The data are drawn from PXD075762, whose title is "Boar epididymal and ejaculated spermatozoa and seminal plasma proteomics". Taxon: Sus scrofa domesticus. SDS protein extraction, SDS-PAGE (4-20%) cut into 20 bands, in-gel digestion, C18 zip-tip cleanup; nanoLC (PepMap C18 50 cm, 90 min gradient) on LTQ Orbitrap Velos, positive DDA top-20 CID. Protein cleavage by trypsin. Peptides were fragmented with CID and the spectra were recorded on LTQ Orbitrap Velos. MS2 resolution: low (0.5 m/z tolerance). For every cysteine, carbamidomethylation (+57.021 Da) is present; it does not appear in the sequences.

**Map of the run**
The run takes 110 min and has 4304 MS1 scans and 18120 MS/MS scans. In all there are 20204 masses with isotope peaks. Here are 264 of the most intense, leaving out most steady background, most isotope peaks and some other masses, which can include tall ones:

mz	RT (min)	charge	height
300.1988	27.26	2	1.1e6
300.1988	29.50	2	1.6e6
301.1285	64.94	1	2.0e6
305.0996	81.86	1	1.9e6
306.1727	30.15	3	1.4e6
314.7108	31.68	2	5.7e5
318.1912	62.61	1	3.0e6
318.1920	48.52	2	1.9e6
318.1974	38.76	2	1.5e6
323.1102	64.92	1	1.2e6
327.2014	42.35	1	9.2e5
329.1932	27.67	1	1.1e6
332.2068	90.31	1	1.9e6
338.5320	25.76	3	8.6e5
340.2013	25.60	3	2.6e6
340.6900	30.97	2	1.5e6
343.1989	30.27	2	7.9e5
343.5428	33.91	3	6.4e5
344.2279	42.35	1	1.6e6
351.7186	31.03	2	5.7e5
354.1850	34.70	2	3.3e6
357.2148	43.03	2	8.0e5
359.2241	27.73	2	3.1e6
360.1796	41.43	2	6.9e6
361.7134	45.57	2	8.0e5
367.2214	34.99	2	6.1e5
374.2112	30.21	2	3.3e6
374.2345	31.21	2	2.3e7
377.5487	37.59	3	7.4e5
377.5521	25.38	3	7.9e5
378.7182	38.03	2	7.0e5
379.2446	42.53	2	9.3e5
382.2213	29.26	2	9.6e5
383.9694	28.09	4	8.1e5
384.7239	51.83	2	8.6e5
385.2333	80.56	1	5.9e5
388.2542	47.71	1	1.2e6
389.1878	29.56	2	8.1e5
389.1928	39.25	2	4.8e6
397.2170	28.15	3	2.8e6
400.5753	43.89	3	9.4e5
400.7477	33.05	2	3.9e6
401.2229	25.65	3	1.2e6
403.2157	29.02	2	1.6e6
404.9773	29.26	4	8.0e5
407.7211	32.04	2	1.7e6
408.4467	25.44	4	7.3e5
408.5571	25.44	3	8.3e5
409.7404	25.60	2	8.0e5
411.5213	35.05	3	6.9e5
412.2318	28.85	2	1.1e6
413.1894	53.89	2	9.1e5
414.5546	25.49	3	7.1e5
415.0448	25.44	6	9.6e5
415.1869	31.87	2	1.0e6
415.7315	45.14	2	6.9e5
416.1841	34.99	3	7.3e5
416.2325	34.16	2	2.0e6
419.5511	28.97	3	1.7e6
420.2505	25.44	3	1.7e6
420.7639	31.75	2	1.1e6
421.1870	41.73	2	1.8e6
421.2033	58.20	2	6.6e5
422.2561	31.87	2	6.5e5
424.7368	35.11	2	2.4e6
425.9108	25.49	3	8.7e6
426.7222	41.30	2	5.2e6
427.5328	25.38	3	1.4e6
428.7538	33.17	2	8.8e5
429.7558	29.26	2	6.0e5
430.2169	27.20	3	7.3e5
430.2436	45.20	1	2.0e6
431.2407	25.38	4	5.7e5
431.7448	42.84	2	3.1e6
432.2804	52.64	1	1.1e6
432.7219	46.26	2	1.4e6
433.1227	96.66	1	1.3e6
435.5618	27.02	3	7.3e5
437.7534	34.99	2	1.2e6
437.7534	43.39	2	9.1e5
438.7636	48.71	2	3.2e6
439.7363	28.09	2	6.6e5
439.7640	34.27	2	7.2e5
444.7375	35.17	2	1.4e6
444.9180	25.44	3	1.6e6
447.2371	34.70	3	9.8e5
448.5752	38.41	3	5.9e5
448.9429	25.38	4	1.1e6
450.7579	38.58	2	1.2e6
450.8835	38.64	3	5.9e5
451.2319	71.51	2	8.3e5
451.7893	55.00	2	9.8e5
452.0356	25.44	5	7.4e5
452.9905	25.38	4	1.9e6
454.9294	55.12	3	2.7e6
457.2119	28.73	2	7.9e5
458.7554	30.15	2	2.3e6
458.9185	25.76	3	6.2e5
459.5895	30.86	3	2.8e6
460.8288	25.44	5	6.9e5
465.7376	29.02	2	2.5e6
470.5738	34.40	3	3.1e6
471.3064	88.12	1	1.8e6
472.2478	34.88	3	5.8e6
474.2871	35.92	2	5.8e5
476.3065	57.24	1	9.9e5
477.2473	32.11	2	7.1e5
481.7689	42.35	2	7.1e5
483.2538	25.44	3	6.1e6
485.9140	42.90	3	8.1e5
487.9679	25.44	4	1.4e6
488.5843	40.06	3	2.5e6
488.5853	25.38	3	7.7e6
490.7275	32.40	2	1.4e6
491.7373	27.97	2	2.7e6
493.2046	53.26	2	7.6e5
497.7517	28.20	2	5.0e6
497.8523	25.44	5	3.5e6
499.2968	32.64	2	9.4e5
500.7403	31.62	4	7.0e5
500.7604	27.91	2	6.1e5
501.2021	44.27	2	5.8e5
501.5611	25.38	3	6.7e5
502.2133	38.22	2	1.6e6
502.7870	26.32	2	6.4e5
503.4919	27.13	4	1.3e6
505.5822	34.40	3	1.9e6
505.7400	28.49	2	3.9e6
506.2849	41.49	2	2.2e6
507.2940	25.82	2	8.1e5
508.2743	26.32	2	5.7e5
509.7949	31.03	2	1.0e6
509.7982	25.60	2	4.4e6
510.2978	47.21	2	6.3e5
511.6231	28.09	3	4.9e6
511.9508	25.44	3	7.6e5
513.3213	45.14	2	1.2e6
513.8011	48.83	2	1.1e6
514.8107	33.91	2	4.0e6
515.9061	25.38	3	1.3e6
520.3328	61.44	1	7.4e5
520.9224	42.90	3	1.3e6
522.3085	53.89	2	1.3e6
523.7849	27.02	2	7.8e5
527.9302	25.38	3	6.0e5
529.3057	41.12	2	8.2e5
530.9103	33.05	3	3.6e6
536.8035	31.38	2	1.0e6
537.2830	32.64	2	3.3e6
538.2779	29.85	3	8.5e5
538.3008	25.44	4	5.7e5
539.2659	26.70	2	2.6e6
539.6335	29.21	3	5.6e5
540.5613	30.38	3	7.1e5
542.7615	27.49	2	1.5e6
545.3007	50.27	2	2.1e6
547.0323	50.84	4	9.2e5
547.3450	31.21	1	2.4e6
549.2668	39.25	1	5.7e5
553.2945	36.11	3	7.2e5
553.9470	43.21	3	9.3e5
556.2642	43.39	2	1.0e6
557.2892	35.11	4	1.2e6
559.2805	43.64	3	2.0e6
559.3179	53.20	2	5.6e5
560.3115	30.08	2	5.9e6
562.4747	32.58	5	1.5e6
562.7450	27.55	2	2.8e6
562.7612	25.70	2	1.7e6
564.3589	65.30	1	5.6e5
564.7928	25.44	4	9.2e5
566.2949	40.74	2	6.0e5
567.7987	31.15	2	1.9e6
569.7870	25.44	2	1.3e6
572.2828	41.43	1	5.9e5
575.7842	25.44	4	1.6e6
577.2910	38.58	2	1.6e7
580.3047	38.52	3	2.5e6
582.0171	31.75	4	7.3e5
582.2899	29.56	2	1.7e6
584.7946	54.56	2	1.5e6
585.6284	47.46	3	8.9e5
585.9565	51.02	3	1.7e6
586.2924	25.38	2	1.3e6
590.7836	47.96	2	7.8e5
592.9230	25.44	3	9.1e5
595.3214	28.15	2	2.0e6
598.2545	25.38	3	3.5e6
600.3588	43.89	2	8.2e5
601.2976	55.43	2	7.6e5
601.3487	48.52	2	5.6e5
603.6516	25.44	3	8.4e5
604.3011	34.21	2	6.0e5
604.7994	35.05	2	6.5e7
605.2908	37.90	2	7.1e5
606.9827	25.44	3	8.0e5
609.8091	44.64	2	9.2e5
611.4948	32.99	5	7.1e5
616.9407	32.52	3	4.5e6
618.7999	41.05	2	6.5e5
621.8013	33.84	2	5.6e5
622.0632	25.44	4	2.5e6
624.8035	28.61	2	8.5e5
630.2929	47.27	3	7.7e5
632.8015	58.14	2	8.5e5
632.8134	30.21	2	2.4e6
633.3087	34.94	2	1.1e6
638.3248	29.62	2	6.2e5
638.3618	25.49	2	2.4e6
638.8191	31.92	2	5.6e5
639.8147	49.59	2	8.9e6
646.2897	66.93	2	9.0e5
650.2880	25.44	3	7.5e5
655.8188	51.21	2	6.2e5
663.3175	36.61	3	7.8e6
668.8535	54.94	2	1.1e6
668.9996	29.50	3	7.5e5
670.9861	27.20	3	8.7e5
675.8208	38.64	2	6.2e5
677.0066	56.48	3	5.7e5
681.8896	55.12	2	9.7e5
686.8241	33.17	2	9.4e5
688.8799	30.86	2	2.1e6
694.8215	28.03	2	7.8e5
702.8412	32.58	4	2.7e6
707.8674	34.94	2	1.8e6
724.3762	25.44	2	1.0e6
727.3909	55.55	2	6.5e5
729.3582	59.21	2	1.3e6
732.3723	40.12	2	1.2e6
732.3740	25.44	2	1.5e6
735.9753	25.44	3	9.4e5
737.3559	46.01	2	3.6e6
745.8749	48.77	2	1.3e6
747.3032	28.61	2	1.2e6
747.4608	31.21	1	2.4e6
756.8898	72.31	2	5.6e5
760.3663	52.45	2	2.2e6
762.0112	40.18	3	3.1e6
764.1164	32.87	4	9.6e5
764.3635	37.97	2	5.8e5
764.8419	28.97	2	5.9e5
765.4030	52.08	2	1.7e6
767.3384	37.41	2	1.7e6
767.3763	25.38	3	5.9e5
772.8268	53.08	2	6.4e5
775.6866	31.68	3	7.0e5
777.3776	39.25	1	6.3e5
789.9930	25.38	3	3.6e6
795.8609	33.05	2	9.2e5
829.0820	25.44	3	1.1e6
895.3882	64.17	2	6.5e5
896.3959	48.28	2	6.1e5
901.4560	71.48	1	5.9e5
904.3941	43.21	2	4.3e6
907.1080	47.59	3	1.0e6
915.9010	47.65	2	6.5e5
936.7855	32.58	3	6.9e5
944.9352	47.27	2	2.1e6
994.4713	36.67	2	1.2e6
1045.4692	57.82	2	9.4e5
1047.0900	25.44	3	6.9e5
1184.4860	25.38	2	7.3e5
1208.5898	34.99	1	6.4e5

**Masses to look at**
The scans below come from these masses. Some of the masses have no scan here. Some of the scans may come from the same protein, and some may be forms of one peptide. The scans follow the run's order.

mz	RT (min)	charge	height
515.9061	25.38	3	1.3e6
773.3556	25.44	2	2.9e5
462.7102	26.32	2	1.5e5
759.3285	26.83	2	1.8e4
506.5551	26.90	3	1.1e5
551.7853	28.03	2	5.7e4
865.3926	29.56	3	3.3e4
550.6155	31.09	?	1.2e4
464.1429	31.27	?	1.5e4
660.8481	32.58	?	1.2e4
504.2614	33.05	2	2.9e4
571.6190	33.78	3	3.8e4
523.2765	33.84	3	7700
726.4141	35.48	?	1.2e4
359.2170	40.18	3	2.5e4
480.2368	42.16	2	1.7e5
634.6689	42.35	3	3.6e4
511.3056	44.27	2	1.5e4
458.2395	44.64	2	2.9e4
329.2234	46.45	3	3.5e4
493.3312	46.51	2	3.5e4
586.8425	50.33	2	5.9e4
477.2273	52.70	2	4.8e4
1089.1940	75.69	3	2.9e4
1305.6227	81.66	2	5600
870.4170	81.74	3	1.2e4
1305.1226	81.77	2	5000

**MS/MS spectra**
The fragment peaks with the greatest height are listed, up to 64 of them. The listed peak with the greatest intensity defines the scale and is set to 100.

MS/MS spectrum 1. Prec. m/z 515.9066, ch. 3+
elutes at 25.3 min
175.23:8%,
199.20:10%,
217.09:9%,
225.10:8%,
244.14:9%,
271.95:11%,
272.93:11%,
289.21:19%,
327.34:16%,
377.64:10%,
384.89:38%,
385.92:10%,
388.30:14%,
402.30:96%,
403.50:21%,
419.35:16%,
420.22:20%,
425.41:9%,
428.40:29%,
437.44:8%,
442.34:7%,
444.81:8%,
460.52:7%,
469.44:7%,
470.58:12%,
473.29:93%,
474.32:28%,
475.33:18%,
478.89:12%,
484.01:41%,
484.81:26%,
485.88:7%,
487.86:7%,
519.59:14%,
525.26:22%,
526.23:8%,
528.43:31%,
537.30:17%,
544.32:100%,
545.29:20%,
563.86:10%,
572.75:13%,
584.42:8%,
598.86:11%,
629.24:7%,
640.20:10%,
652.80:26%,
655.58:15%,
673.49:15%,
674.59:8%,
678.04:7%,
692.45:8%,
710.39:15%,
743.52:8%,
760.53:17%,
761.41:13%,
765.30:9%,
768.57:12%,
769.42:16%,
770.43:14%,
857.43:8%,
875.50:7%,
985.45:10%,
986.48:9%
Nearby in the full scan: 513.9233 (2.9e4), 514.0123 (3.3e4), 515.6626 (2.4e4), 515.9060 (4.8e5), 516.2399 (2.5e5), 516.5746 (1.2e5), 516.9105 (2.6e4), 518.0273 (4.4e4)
Match: QNYHQDSEAAINR, very strong
From: Ferritin (FTH1, A0A8D1KMQ5)
Fragment ions: 175.23 [y(1)], 289.21 [y(2)], 402.30 [y(3)], 473.29 [y(4)], 544.32 [y(5)], 673.49 [y(6)], 760.53 [y(7)], 875.50 [y(8)], 437.44 [b(7)++], 537.30 [b(9)++], 572.75 [b(10)++], 629.24 [b(11)++], 857.43 [y(8)-H2O], 225.10 [b(2)-H2O], 525.26 [b(4)-H2O], 384.89 [b(6)-H2O++], 428.40 [b(7)-H2O++], 528.43 [b(9)-H2O++], 563.86 [b(10)-H2O++], 474.32 [y(4) isotope], 545.29 [y(5) isotope], 674.59 [y(6) isotope]

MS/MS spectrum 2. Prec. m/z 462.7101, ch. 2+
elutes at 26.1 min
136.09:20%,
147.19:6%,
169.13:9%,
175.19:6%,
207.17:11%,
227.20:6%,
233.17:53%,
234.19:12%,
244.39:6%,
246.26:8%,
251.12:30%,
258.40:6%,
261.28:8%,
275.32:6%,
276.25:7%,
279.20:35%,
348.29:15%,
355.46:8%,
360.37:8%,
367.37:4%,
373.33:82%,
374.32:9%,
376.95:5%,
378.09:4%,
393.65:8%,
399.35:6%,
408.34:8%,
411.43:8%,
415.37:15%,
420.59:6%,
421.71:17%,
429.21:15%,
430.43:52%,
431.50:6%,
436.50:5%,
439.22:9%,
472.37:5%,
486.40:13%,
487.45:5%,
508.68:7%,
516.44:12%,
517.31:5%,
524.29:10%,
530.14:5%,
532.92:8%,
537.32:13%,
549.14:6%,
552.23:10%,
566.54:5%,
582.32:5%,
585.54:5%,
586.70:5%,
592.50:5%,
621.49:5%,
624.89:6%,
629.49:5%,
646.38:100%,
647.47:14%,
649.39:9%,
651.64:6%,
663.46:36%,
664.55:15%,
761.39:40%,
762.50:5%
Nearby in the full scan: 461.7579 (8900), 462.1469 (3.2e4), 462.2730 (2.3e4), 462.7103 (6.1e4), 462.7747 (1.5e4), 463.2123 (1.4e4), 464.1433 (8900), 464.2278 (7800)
Match: YDCIPEK, strong / YDCLPEK, very weak
From: Uncharacterized protein (A0A4X1SHG0)
Fragment ions (top candidate): 147.19 [y(1)], 276.25 [y(2)], 373.33 [y(3)], 486.40 [y(4)], 646.38 [y(5)], 761.39 [y(6)], 279.20 [b(2)], 439.22 [b(3)], 552.23 [b(4)], 649.39 [b(5)], 261.28 [b(2)-H2O], 251.12 [a(2)], 524.29 [a(4)], 374.32 [y(3) isotope], 487.45 [y(4) isotope], 647.47 [y(5) isotope], 762.50 [y(6) isotope]

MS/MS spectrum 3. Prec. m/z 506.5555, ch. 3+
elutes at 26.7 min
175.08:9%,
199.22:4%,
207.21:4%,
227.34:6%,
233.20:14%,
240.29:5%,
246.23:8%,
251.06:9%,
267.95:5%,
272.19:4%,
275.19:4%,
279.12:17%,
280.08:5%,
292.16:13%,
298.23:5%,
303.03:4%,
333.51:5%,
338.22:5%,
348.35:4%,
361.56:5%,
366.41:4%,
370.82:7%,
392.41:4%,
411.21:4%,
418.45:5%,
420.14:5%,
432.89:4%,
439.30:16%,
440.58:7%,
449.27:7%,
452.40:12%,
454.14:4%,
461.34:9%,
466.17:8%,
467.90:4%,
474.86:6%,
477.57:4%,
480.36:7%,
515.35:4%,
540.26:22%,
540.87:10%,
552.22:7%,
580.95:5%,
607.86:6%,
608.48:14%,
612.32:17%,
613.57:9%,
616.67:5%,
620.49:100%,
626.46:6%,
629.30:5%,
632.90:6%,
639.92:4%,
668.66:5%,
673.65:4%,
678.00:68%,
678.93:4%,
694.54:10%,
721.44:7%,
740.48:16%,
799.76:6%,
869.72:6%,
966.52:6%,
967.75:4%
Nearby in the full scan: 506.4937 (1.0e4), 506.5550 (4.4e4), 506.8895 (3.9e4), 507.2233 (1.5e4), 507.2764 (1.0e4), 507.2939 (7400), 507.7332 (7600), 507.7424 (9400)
Against scan 2, this peptide measures about 593.24 Da heavier. Recurring here: that scan's b(2), b(3) and b(4). Moved by the same mass: scan 2's y(1) to 740.48 (y(5) here), y(3) to 966.52 (y(7) here).
Match: YDCIPEKCNYR, very strong
From: Uncharacterized protein (A0A4X1SHG0)
Fragment ions: 175.08 [y(1)], 338.22 [y(2)], 452.40 [y(3)], 612.32 [y(4)], 740.48 [y(5)], 370.82 [y(5)++], 966.52 [y(7)], 540.26 [y(8)++], 620.49 [y(9)++], 678.00 [y(10)++], 279.12 [b(2)], 439.30 [b(3)], 552.22 [b(4)], 251.06 [a(2)], 411.21 [a(3)]

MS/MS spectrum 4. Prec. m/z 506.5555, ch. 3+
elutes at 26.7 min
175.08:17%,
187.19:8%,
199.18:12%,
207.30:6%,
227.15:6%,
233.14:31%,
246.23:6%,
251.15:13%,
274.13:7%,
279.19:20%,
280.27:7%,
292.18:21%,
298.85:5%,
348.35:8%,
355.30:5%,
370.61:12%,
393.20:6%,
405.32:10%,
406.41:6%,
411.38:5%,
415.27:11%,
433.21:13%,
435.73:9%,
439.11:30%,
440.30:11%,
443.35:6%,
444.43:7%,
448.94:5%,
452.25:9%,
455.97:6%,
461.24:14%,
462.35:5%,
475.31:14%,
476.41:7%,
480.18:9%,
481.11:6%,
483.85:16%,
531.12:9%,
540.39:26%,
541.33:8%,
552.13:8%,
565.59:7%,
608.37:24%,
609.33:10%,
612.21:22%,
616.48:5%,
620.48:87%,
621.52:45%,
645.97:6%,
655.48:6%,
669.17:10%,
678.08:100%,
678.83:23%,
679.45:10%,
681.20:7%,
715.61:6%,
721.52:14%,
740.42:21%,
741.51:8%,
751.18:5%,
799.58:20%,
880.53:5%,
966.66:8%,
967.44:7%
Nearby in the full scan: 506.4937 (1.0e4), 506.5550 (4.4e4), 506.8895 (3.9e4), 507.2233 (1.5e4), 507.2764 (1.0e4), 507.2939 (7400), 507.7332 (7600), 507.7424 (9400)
Same precursor as scan 3 and at about the same time. Shared peaks include that scan's y(1), y(3), y(4), y(5), y(5)++, y(8)++, y(9)++ and y(10)++.
Match: YDCIPEKCNYR, very strong
From: Uncharacterized protein (A0A4X1SHG0)
Fragment ions: 175.08 [y(1)], 452.25 [y(3)], 612.21 [y(4)], 740.42 [y(5)], 370.61 [y(5)++], 483.85 [y(7)++], 540.39 [y(8)++], 620.48 [y(9)++], 678.08 [y(10)++], 279.19 [b(2)], 439.11 [b(3)], 552.13 [b(4)], 251.15 [a(2)], 440.30 [b(3) isotope], 741.51 [y(5) isotope]

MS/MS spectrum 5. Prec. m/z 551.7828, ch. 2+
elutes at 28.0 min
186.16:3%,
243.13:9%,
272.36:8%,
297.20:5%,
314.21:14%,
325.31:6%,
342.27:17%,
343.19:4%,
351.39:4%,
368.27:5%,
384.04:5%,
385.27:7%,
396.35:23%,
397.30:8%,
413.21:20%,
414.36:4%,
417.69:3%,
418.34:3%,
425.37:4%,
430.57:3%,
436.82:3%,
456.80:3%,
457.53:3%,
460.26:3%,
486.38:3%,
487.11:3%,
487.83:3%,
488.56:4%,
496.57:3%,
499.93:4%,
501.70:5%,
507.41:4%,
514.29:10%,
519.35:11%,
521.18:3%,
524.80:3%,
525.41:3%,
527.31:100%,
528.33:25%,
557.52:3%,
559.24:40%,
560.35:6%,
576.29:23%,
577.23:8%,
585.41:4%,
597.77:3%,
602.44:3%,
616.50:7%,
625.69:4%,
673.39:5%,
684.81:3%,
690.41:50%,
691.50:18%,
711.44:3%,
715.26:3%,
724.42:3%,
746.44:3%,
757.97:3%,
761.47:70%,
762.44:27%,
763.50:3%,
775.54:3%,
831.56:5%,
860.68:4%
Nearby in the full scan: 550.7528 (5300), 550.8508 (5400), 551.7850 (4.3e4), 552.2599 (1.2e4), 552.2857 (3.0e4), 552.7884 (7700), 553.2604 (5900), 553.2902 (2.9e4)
Match: AGNVAYPSAPR, very strong
From: Ciliary microtubule associated protein 1B (CIMAP1B, F1RXT6)
Fragment ions: 272.36 [y(2)], 527.31 [y(5)], 690.41 [y(6)], 761.47 [y(7)], 243.13 [b(3)], 342.27 [b(4)], 413.21 [b(5)], 576.29 [b(6)], 831.56 [b(9)], 559.24 [b(6)-NH3], 314.21 [a(4)], 385.27 [a(5)], 414.36 [b(5) isotope], 528.33 [y(5) isotope], 560.35 [b(6)-NH3 isotope], 577.23 [b(6) isotope], 691.50 [y(6) isotope], 762.44 [y(7) isotope]

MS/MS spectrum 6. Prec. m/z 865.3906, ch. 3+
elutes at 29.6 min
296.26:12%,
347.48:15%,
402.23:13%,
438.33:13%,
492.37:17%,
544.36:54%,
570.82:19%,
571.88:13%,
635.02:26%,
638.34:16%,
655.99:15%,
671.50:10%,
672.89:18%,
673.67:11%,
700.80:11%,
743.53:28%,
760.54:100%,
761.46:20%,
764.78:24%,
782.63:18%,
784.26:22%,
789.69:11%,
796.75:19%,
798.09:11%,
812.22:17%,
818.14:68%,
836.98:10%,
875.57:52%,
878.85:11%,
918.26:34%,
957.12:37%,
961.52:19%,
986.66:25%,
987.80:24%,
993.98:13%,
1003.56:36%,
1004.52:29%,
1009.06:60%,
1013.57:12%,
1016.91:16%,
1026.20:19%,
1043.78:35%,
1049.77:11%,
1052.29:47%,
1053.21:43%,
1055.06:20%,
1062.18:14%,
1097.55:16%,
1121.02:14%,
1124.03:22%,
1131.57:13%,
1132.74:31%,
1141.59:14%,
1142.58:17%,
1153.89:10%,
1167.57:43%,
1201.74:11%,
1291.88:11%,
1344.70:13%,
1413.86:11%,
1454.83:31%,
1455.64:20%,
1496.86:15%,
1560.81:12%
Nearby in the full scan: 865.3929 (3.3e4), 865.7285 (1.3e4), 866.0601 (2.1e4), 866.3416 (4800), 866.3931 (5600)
Relative to scan 1, this peptide measures about 1048.45 Da heavier. Shared peaks include scan 1's y(3), y(5), y(7) and y(8). Shifted by that mass, divided by the ion's charge: scan 1's b(7)++ to 961.52 (b(16)++ here), b(11)++ to 1153.89 (b(20)++ here).
Match: [Acetyl]-TTSCSSQVRQNYHQDSEAAINR, very strong
From: Ferritin (FTH1, A0A8D1KMQ5)
Fragment ions: 402.23 [y(3)], 544.36 [y(5)], 760.54 [y(7)], 875.57 [y(8)], 1003.56 [y(9)], 672.89 [y(17)+++], 1052.29 [y(18)++], 784.26 [y(20)+++], 818.14 [y(21)+++], 492.37 [b(4)], 1454.83 [b(12)], 796.75 [b(13)++], 918.26 [b(15)++], 961.52 [b(16)++], 1026.20 [b(17)++], 1153.89 [b(20)++], 743.53 [y(7)-NH3], 1201.74 [b(21)-H2O++], 761.46 [y(7) isotope], 1004.52 [y(9) isotope], 1455.64 [b(12) isotope]

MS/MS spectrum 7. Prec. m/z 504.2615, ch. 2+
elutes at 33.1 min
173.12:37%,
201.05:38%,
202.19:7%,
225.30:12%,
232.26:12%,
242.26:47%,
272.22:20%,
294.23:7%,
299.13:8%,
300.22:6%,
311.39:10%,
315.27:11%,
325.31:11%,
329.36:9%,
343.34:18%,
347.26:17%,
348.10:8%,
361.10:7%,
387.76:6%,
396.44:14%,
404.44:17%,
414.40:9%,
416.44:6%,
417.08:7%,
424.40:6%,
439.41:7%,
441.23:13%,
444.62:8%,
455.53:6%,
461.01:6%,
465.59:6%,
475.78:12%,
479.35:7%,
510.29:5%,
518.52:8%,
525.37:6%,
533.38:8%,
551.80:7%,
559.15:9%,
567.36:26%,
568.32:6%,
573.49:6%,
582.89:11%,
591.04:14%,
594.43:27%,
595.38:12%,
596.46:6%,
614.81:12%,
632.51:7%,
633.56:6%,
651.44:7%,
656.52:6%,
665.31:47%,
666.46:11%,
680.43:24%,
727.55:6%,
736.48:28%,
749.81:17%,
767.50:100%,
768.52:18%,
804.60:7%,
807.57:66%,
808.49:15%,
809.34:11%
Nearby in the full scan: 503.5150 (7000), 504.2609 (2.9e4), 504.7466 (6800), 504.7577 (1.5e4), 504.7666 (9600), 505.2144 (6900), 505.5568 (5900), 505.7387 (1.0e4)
Match: SLAAADFQGK, very strong
From: Golgi associated RAB2 interactor protein-like Rab2B-binding domain-containing protein (A0A4X1TJY4)
Fragment ions: 479.35 [y(4)], 594.43 [y(5)], 665.31 [y(6)], 736.48 [y(7)], 807.57 [y(8)], 404.44 [y(8)++], 461.01 [y(9)++], 201.05 [b(2)], 272.22 [b(3)], 343.34 [b(4)], 414.40 [b(5)], 804.60 [b(8)], 325.31 [b(4)-H2O], 173.12 [a(2)], 315.27 [a(4) or y(3)-NH3], 595.38 [y(5) isotope], 666.46 [y(6) isotope], 808.49 [y(8) isotope]

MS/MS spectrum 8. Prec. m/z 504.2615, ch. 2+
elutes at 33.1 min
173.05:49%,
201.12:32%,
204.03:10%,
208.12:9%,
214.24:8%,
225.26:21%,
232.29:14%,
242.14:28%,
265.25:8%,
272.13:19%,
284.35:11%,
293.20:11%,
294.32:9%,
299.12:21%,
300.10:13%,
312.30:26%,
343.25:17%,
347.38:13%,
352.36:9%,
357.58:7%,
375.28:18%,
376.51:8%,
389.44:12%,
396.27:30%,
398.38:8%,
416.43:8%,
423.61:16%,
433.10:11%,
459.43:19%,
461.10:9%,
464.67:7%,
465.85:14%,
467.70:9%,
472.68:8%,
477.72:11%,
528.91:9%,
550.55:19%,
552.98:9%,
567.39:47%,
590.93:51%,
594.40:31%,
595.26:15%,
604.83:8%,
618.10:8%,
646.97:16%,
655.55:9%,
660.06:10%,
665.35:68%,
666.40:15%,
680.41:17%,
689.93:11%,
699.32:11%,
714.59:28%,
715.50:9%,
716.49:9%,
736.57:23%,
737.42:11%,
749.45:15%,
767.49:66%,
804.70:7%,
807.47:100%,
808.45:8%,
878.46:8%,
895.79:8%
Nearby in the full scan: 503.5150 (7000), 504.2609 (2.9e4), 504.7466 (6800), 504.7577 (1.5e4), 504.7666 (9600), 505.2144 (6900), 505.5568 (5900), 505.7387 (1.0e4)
The same precursor as scan 7 and at about the same time. Shared peaks include scan 7's b(2), b(3), b(4), y(5), y(6) and y(8).
Match: SLAAADFQGK, very strong
From: Golgi associated RAB2 interactor protein-like Rab2B-binding domain-containing protein (A0A4X1TJY4)
Fragment ions: 204.03 [y(2)], 594.40 [y(5)], 665.35 [y(6)], 807.47 [y(8)], 201.12 [b(2)], 272.13 [b(3)], 343.25 [b(4)], 396.27 [b(5)-H2O], 173.05 [a(2)], 595.26 [y(5) isotope], 666.40 [y(6) isotope], 808.45 [y(8) isotope]

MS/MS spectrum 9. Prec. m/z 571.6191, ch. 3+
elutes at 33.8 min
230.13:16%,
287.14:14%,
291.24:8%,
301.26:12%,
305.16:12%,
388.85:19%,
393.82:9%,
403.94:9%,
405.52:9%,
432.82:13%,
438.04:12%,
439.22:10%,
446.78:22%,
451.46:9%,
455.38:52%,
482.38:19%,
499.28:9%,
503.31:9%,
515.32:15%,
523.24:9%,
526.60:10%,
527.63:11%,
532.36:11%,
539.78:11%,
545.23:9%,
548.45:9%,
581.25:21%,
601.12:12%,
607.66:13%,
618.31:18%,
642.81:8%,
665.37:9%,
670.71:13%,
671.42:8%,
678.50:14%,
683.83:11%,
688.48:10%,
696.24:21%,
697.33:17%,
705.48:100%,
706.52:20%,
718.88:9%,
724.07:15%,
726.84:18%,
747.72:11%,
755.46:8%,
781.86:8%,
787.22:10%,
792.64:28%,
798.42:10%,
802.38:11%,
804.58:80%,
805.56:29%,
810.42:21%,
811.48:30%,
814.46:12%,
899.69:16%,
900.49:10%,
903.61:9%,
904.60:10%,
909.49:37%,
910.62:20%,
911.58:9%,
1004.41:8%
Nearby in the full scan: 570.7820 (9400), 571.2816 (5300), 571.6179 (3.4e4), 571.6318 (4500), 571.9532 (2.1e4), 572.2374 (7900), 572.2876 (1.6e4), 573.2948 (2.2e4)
Match: HESQVDNVVSDLKDK, very strong
From: Receptor expression-enhancing protein (A0A4X1U2A9)
Fragment ions: 503.31 [y(4)], 618.31 [y(5)], 705.48 [y(6)], 804.58 [y(7)], 903.61 [y(8)], 724.07 [y(13)++], 482.38 [b(4)], 581.25 [b(5)], 291.24 [b(5)++], 696.24 [b(6)], 810.42 [b(7)], 909.49 [b(8)], 455.38 [b(8)++], 548.45 [b(10)++], 671.42 [y(12)-H2O++], 706.52 [y(6) isotope], 805.56 [y(7) isotope], 910.62 [b(8) isotope]

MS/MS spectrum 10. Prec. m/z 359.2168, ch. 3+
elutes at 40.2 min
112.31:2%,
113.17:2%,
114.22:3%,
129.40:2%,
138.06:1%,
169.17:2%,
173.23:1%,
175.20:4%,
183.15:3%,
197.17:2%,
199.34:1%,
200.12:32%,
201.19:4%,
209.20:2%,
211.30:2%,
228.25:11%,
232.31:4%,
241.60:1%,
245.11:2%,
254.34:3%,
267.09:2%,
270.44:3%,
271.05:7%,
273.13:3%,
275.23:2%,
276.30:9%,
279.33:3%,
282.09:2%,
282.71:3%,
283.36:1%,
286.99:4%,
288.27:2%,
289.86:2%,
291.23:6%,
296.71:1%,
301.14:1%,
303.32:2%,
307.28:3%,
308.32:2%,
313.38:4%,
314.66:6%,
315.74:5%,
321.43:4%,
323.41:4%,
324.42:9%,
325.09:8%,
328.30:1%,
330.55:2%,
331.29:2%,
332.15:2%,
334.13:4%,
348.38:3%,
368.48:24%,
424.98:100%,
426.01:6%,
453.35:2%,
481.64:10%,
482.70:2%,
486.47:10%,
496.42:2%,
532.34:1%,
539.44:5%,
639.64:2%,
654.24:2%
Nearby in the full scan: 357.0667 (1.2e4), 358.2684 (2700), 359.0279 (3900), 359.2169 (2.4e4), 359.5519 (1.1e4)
Match: NLLPVGHLGR, very strong
From: Uncharacterized protein (A0A4X1SHG0)
Fragment ions: 175.20 [y(1)], 232.31 [y(2)], 539.44 [y(5)], 270.44 [y(5)++], 368.48 [y(7)++], 424.98 [y(8)++], 481.64 [y(9)++], 228.25 [b(2)], 324.42 [b(3)-NH3], 200.12 [a(2)], 313.38 [a(3)]

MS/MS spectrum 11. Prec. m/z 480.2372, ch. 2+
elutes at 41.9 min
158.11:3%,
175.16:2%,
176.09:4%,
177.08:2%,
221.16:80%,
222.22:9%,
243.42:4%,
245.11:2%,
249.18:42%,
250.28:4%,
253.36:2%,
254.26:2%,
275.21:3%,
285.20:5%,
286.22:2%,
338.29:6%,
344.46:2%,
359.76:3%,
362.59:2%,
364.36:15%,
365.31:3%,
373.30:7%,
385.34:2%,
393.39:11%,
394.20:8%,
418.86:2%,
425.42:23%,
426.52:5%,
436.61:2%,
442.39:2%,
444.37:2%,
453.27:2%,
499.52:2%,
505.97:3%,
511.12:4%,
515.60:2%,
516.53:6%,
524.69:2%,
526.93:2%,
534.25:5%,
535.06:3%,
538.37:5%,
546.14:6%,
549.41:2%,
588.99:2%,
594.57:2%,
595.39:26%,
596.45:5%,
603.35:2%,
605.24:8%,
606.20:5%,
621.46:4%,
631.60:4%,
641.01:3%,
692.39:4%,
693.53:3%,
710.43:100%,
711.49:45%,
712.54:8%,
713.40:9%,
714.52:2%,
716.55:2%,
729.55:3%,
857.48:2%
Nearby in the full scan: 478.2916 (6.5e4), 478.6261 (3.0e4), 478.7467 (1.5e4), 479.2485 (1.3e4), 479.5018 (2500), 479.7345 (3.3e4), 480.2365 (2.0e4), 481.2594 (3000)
Match: TFDGLSYR via the M+1 peak, strong
From: Zonadhesin (ZAN, Q28983)
Fragment ions: 175.16 [y(1)], 338.29 [y(2)], 425.42 [y(3)], 538.37 [y(4)], 595.39 [y(5)], 710.43 [y(6)], 857.48 [y(7)], 249.18 [b(2)], 364.36 [b(3)], 534.25 [b(5)], 621.46 [b(6)], 158.11 [y(1)-NH3], 692.39 [y(6)-H2O], 603.35 [b(6)-H2O], 221.16 [a(2)], 365.31 [b(3) isotope], 426.52 [y(3) isotope], 596.45 [y(5) isotope], 711.49 [y(6) isotope]

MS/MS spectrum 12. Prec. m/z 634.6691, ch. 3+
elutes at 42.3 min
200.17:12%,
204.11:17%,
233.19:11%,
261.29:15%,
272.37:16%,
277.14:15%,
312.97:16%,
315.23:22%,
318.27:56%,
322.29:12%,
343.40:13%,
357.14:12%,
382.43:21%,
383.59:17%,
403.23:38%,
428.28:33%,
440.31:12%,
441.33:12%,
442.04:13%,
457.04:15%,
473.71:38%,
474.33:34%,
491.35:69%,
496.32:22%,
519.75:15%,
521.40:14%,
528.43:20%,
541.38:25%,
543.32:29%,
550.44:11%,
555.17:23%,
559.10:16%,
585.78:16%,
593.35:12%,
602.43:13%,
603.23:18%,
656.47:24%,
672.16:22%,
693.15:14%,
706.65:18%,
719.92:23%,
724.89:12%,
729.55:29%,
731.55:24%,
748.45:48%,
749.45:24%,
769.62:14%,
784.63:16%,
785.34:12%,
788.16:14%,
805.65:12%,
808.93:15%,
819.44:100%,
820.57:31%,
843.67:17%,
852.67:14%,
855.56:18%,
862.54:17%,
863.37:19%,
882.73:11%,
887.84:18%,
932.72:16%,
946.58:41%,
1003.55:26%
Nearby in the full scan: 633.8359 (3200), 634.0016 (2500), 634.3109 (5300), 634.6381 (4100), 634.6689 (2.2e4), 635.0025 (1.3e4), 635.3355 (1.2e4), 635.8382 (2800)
Match: KADLDIKDAIAQESTQR, very strong
From: Chromosome 6 C16orf78 homolog (C6H16orf78, F1REZ4)
Fragment ions: 491.35 [y(4)], 748.45 [y(6)], 819.44 [y(7)], 1003.55 [y(9)], 887.84 [y(16)++], 200.17 [b(2)], 315.23 [b(3)], 428.28 [b(4)], 543.32 [b(5)], 272.37 [b(5)++], 656.47 [b(6)], 706.65 [b(13)++], 749.45 [y(6) isotope], 820.57 [y(7) isotope]

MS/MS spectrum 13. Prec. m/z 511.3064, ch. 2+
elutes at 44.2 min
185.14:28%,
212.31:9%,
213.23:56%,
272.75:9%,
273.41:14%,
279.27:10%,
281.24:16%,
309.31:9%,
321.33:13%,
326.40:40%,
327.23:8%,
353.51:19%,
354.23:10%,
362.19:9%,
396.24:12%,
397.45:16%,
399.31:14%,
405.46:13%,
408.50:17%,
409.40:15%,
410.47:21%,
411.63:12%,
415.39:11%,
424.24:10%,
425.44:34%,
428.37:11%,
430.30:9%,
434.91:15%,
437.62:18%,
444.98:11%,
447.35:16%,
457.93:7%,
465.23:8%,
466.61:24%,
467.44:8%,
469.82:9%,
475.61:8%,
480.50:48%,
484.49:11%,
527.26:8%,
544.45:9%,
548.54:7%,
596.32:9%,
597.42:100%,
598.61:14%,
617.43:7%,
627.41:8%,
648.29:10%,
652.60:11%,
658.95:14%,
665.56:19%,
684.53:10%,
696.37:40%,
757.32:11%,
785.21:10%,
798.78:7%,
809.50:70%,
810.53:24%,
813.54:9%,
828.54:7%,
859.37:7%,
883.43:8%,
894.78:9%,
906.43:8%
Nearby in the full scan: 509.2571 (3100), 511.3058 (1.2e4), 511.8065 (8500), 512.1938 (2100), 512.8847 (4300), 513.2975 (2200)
Match: VLLVTSAYR, very strong
From: Serine/threonine kinase-like domain-containing protein STKLD1 (A0A8D1BW69)
Fragment ions: 597.42 [y(5)], 696.37 [y(6)], 809.50 [y(7)], 405.46 [y(7)++], 213.23 [b(2)], 326.40 [b(3)], 425.44 [b(4)], 684.53 [b(7)], 598.61 [y(5) isotope], 810.53 [y(7) isotope]

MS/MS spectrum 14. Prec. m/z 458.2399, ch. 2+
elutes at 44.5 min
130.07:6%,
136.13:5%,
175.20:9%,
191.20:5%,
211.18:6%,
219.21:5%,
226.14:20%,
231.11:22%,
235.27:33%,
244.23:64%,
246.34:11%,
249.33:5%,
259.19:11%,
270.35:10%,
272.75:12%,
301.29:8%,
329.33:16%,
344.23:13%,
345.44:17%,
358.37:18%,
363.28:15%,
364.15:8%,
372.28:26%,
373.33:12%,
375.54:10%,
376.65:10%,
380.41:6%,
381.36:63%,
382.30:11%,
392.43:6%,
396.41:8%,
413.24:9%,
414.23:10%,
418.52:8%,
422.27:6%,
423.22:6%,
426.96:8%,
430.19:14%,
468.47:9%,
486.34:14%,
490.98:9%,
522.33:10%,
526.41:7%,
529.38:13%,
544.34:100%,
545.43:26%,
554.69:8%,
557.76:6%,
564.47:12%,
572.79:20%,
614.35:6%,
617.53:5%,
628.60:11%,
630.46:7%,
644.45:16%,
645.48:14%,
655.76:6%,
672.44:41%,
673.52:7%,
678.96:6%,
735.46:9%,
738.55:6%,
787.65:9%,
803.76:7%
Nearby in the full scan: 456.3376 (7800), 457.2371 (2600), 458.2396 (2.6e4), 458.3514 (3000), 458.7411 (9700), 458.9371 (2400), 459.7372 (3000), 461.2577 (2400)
Match: ENKNWPK, weak / GDVDVSVPK, very weak
From: Zinc finger, CCHC domain containing 11 (ZCCHC11, A0A0B8RS53), if the peptide is right
Fragment ions (top candidate): 244.23 [y(2)], 430.19 [y(3)], 544.34 [y(4)], 272.75 [y(4)++], 672.44 [y(5)], 372.28 [b(3)], 486.34 [b(4)], 130.07 [y(1)-NH3], 413.24 [y(3)-NH3], 526.41 [y(4)-H2O], 226.14 [b(2)-H2O], 344.23 [a(3)], 545.43 [y(4) isotope], 673.52 [y(5) isotope]

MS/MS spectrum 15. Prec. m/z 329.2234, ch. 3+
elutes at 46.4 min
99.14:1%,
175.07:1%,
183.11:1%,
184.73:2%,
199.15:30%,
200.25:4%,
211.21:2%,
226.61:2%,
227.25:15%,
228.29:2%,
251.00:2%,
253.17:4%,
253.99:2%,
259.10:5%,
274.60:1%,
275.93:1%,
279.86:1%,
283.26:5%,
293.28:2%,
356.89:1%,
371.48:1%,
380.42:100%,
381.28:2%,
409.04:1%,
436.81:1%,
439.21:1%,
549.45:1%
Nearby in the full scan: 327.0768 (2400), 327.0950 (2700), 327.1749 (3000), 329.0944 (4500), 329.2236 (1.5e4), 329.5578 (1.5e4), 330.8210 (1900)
Match: LLPLKFVR, very strong
From: Golgi associated RAB2 interactor protein-like Rab2B-binding domain-containing protein (A0A4X1TJY4)
Fragment ions: 380.42 [y(6)++], 227.25 [b(2)], 283.26 [b(5)++], 199.15 [a(2)]

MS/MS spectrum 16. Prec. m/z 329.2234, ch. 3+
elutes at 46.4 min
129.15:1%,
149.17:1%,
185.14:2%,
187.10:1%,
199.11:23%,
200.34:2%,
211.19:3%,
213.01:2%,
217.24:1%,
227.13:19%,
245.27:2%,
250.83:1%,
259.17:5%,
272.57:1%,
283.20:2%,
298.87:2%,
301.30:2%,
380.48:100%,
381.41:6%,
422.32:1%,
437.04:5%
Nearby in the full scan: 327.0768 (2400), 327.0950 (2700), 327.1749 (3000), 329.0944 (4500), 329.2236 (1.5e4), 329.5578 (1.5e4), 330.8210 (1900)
The same precursor as scan 15 and at about the same time. Shared peaks include that scan's b(2), b(5)++ and y(6)++.
Match: LLPLKFVR, strong
From: Golgi associated RAB2 interactor protein-like Rab2B-binding domain-containing protein (A0A4X1TJY4)
Fragment ions: 211.19 [y(3)++], 380.48 [y(6)++], 437.04 [y(7)++], 227.13 [b(2)], 283.20 [b(5)++], 199.11 [a(2)]

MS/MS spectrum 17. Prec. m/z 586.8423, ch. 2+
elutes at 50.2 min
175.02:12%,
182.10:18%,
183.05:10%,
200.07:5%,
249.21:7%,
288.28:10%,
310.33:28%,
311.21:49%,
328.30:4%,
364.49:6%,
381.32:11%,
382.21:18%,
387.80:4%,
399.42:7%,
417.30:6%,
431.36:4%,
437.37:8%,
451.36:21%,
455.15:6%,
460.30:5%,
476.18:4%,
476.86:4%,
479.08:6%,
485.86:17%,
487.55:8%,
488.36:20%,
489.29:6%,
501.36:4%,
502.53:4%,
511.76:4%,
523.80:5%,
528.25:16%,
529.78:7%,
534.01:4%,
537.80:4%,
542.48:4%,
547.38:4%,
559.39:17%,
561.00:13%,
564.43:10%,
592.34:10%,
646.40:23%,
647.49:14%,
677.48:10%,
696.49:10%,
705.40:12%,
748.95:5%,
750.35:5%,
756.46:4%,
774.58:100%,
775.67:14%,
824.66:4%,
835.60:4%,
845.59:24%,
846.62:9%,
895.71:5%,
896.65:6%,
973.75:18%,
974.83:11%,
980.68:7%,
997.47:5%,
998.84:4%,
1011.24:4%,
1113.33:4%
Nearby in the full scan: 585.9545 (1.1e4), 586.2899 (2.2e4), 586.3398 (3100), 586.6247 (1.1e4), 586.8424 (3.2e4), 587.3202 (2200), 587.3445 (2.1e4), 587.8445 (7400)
Match: QAQAPIIYLR, very strong
From: Uncharacterized protein (A0A4X1SHG0)
Fragment ions: 288.28 [y(2)], 451.36 [y(3)], 564.43 [y(4)], 677.48 [y(5)], 774.58 [y(6)], 387.80 [y(6)++], 845.59 [y(7)], 973.75 [y(8)], 487.55 [y(8)++], 200.07 [b(2)], 328.30 [b(3)], 399.42 [b(4)], 547.38 [y(4)-NH3], 182.10 [b(2)-H2O], 310.33 [b(3)-H2O], 311.21 [b(3)-NH3], 381.32 [b(4)-H2O], 382.21 [b(4)-NH3], 592.34 [b(6)-NH3], 705.40 [b(7)-NH3], 980.68 [b(9)-H2O], 775.67 [y(6) isotope], 846.62 [y(7) isotope], 974.83 [y(8) isotope]

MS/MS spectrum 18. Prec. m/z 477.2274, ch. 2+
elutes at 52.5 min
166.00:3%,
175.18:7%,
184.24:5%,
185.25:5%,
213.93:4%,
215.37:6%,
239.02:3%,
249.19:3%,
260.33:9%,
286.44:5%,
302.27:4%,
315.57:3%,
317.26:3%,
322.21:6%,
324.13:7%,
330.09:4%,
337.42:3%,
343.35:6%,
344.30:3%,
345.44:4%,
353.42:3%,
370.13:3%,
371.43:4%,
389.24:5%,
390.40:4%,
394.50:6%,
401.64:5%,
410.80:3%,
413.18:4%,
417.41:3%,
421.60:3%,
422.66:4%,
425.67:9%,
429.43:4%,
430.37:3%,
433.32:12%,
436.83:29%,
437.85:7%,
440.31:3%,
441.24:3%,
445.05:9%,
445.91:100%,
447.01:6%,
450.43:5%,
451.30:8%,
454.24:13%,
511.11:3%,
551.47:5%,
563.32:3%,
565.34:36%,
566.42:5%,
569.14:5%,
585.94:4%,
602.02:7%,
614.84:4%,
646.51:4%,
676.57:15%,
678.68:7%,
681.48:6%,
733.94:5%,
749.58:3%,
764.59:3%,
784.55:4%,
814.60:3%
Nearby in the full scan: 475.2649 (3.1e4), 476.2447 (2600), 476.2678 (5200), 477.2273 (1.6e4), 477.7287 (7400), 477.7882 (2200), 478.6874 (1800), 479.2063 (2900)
Match: FGALGGGCSK, very weak
From: Uncharacterized protein (A0A8W4FCG1), if the peptide is right
Fragment ions: 451.30 [y(4)], 565.34 [y(6)], 749.58 [y(8)], 389.24 [b(4)], 433.32 [y(4)-H2O], 371.43 [b(4)-H2O], 566.42 [y(6) isotope]

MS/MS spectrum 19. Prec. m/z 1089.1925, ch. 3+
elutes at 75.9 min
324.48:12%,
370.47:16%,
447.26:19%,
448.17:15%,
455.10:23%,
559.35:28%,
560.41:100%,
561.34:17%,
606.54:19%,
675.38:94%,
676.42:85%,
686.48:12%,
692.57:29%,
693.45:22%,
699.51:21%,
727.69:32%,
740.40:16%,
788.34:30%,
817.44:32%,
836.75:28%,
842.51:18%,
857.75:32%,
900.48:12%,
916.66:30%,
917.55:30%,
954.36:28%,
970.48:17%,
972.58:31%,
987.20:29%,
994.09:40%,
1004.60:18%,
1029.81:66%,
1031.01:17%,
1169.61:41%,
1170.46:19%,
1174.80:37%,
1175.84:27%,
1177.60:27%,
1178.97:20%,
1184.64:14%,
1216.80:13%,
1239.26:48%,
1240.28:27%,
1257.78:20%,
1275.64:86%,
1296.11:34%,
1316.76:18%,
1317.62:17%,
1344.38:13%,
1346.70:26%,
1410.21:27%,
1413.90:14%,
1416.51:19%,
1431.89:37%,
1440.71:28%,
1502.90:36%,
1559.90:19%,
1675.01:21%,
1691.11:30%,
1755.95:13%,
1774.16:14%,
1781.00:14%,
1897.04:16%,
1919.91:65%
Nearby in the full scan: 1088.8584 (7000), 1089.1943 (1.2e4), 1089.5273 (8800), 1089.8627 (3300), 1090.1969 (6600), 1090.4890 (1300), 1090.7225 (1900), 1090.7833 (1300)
Match: LDNQGKFNAWTAQSN[Deamidated]SASEWLQIDLGSQR, very weak / LDNQGKFNAWTAQ[Deamidated]SNSASEWLQIDLGSQR, very weak / LDNQGKFNAWTAQSNSASEWLQIDLGSQR via the M+1 peak, very weak
From: Lactadherin (MFGE8, P79385)
Fragment ions (top candidate): 447.26 [y(4)], 560.41 [y(5)], 675.38 [y(6)], 788.34 [y(7)], 916.66 [y(8)], 1029.81 [y(9)], 1431.89 [y(12)], 1502.90 [y(13)], 1919.91 [y(17)], 917.55 [b(8)], 1174.80 [b(10)], 1275.64 [b(11)], 1346.70 [b(12)], 1296.11 [b(23)++], 1410.21 [b(25)++], 1413.90 [y(12)-H2O], 987.20 [y(18)-H2O++], 900.48 [b(8)-NH3], 970.48 [b(9)-H2O], 1257.78 [b(11)-H2O], 561.34 [y(5) isotope], 1031.01 [y(9) isotope]

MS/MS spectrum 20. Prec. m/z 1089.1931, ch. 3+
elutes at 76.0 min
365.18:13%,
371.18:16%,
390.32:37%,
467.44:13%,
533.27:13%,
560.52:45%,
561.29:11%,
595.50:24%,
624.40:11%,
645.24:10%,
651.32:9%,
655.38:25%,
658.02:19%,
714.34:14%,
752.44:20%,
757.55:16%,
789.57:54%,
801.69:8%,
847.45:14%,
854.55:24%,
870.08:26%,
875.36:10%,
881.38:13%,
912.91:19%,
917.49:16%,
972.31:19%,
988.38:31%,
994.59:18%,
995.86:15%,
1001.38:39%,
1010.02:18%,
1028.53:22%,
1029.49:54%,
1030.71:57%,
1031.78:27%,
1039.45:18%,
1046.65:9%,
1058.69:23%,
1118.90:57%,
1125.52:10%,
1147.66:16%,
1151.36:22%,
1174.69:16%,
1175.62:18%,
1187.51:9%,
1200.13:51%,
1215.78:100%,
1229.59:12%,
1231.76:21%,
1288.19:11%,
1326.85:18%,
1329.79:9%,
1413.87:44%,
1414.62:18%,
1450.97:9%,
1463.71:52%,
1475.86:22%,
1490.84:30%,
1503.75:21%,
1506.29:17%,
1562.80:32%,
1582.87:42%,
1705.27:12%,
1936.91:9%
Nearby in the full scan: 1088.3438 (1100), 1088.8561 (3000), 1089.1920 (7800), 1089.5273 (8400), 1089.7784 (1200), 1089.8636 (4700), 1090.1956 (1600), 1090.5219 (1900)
Match: LDNQGKFNAWTAQ[Deamidated]SNSASEWLQIDLGSQR, very weak / LDNQGKFNAWTAQSN[Deamidated]SASEWLQIDLGSQR, very weak / LDNQGKFNAWTAQSNSASEWLQIDLGSQ[Deamidated]R, very weak / LDNQGKFNAWTAQSNSASEWLQIDLGSQR via the M+1 peak, very weak
From: Lactadherin (MFGE8, P79385), if the peptide is right
Fragment ions (top candidate): 390.32 [y(3)], 560.52 [y(5)], 1029.49 [y(9)], 1215.78 [y(10)], 1046.65 [y(19)++], 917.49 [b(8)], 988.38 [b(9)], 1174.69 [b(10)], 1475.86 [b(13)], 1562.80 [b(14)], 1118.90 [b(20)++], 1326.85 [y(11)-H2O], 1329.79 [b(12)-NH3]

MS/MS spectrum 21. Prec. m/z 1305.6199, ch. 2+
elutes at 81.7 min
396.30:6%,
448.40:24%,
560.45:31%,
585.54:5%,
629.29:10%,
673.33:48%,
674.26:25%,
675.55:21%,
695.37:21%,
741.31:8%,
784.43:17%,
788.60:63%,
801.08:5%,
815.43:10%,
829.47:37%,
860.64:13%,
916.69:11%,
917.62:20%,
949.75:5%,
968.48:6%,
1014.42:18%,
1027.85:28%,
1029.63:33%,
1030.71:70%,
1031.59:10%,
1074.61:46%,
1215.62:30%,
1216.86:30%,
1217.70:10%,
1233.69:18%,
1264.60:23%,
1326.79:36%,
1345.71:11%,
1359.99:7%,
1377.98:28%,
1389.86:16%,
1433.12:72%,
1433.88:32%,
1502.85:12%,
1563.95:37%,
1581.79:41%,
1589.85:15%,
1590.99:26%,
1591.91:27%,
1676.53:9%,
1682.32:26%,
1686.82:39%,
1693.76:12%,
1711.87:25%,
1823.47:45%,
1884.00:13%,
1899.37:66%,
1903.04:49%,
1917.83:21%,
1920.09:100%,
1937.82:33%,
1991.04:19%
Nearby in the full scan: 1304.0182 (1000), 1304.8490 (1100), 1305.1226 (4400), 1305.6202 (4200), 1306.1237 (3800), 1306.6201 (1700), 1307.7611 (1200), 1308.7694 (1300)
Match: FNAWTAQSNSASEWLQ[Deamidated]IDLGSQR, moderate / FNAWTAQSN[Deamidated]SASEWLQIDLGSQR, very weak / FNAWTAQ[Deamidated]SNSASEWLQIDLGSQR, very weak
From: Lactadherin (MFGE8, P79385)
Fragment ions (top candidate): 560.45 [y(5)], 675.55 [y(6)], 788.60 [y(7)], 917.62 [y(8)], 1030.71 [y(9)], 1345.71 [y(11)], 1590.99 [y(14)], 1920.09 [y(17)], 1991.04 [y(18)], 1903.04 [y(17)-NH3], 673.33 [y(11)++ or b(6)-H2O], 1031.59 [y(9) isotope], 1591.91 [y(14) isotope]

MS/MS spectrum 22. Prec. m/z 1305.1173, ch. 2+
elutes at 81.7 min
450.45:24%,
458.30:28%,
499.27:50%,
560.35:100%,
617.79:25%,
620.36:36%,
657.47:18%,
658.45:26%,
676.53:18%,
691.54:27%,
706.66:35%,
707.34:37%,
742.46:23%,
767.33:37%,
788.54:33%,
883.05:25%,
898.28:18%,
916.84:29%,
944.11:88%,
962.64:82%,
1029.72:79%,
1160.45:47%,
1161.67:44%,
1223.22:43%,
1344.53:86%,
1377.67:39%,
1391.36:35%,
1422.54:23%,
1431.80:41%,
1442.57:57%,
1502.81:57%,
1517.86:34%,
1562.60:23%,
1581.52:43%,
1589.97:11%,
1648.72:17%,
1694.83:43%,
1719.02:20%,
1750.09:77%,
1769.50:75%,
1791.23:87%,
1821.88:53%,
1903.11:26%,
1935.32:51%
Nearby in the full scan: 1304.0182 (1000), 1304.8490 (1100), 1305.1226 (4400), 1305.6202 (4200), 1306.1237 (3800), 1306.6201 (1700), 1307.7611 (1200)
Match: FNAWTAQSNSASEWLQIDLGSQR, very strong
From: Lactadherin (MFGE8, P79385)
Fragment ions: 560.35 [y(5)], 788.54 [y(7)], 1029.72 [y(9)], 1431.80 [y(12)], 1502.81 [y(13)], 1589.97 [y(14)], 620.36 [b(5)], 691.54 [b(6)], 1821.88 [b(16)], 657.47 [y(6)-H2O], 658.45 [y(6)-NH3], 1377.67 [b(13)-NH3], 1562.60 [b(14)-H2O]

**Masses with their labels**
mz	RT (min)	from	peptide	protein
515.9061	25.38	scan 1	QNYHQDSEAAINR	FTH1
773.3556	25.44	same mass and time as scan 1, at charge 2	QNYHQDSEAAINR	FTH1
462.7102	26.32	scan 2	YDCIPEK	Uncharacterized protein (A0A4X1SHG0)
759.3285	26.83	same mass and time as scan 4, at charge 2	YDCIPEKCNYR	Uncharacterized protein (A0A4X1SHG0)
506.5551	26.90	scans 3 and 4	YDCIPEKCNYR	Uncharacterized protein (A0A4X1SHG0)
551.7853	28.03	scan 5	AGNVAYPSAPR	CIMAP1B
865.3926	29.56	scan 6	[Acetyl]-TTSCSSQVRQNYHQDSEAAINR	FTH1
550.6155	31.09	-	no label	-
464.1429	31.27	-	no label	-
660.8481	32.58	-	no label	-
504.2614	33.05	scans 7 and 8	SLAAADFQGK	Golgi associated RAB2 interactor protein-like Rab2B-binding domain-containing protein (A0A4X1TJY4)
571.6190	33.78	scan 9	HESQVDNVVSDLKDK	Receptor expression-enhancing protein (A0A4X1U2A9)
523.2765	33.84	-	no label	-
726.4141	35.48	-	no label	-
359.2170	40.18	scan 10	NLLPVGHLGR	Uncharacterized protein (A0A4X1SHG0)
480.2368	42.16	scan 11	TFDGLSYR via the M+1 peak	ZAN
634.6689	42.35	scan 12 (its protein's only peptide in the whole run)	KADLDIKDAIAQESTQR	C6H16orf78 (rests on one peptide)
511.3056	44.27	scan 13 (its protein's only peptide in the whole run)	VLLVTSAYR	Serine/threonine kinase-like domain-containing protein STKLD1 (A0A8D1BW69) (rests on one peptide)
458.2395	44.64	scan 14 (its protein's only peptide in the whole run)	ENKNWPK (uncertain)	ZCCHC11, if the peptide is right (rests on one peptide)
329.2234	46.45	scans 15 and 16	LLPLKFVR	Golgi associated RAB2 interactor protein-like Rab2B-binding domain-containing protein (A0A4X1TJY4)
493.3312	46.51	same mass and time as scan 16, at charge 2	LLPLKFVR	Golgi associated RAB2 interactor protein-like Rab2B-binding domain-containing protein (A0A4X1TJY4)
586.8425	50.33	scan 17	QAQAPIIYLR	Uncharacterized protein (A0A4X1SHG0)
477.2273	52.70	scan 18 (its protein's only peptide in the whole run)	FGALGGGCSK (only a guess)	Uncharacterized protein (A0A8W4FCG1), if the peptide is right (rests on one peptide)
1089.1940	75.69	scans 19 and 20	LDNQGKFNAWTAQSN[Deamidated]SASEWLQIDLGSQR (modification uncertain)	MFGE8
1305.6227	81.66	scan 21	FNAWTAQSNSASEWLQ[Deamidated]IDLGSQR (site uncertain)	MFGE8
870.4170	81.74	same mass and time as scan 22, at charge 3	FNAWTAQSNSASEWLQIDLGSQR	MFGE8
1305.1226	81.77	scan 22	FNAWTAQSNSASEWLQIDLGSQR	MFGE8

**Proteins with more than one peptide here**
- Scans 1 and 6: 2 peptides of Ferritin (FTH1, A0A8D1KMQ5). These scans cover residues 2-23 of its 188 residues.
- Scans 2, 3, 4, 10 and 17: 4 peptides of Uncharacterized protein (A0A4X1SHG0). These scans cover residues 260-269, 577-587 and 630-639 of its 675 residues.
- Scans 7, 8, 15 and 16: 2 peptides of Golgi associated RAB2 interactor protein-like Rab2B-binding domain-containing protein (A0A4X1TJY4). These scans cover residues 105-112 and 189-198 of its 252 residues.
- Scans 19, 21 and 22: 2 peptides of Lactadherin (MFGE8, P79385). These scans cover residues 291-319 of its 409 residues. Scan 20 may belong here too.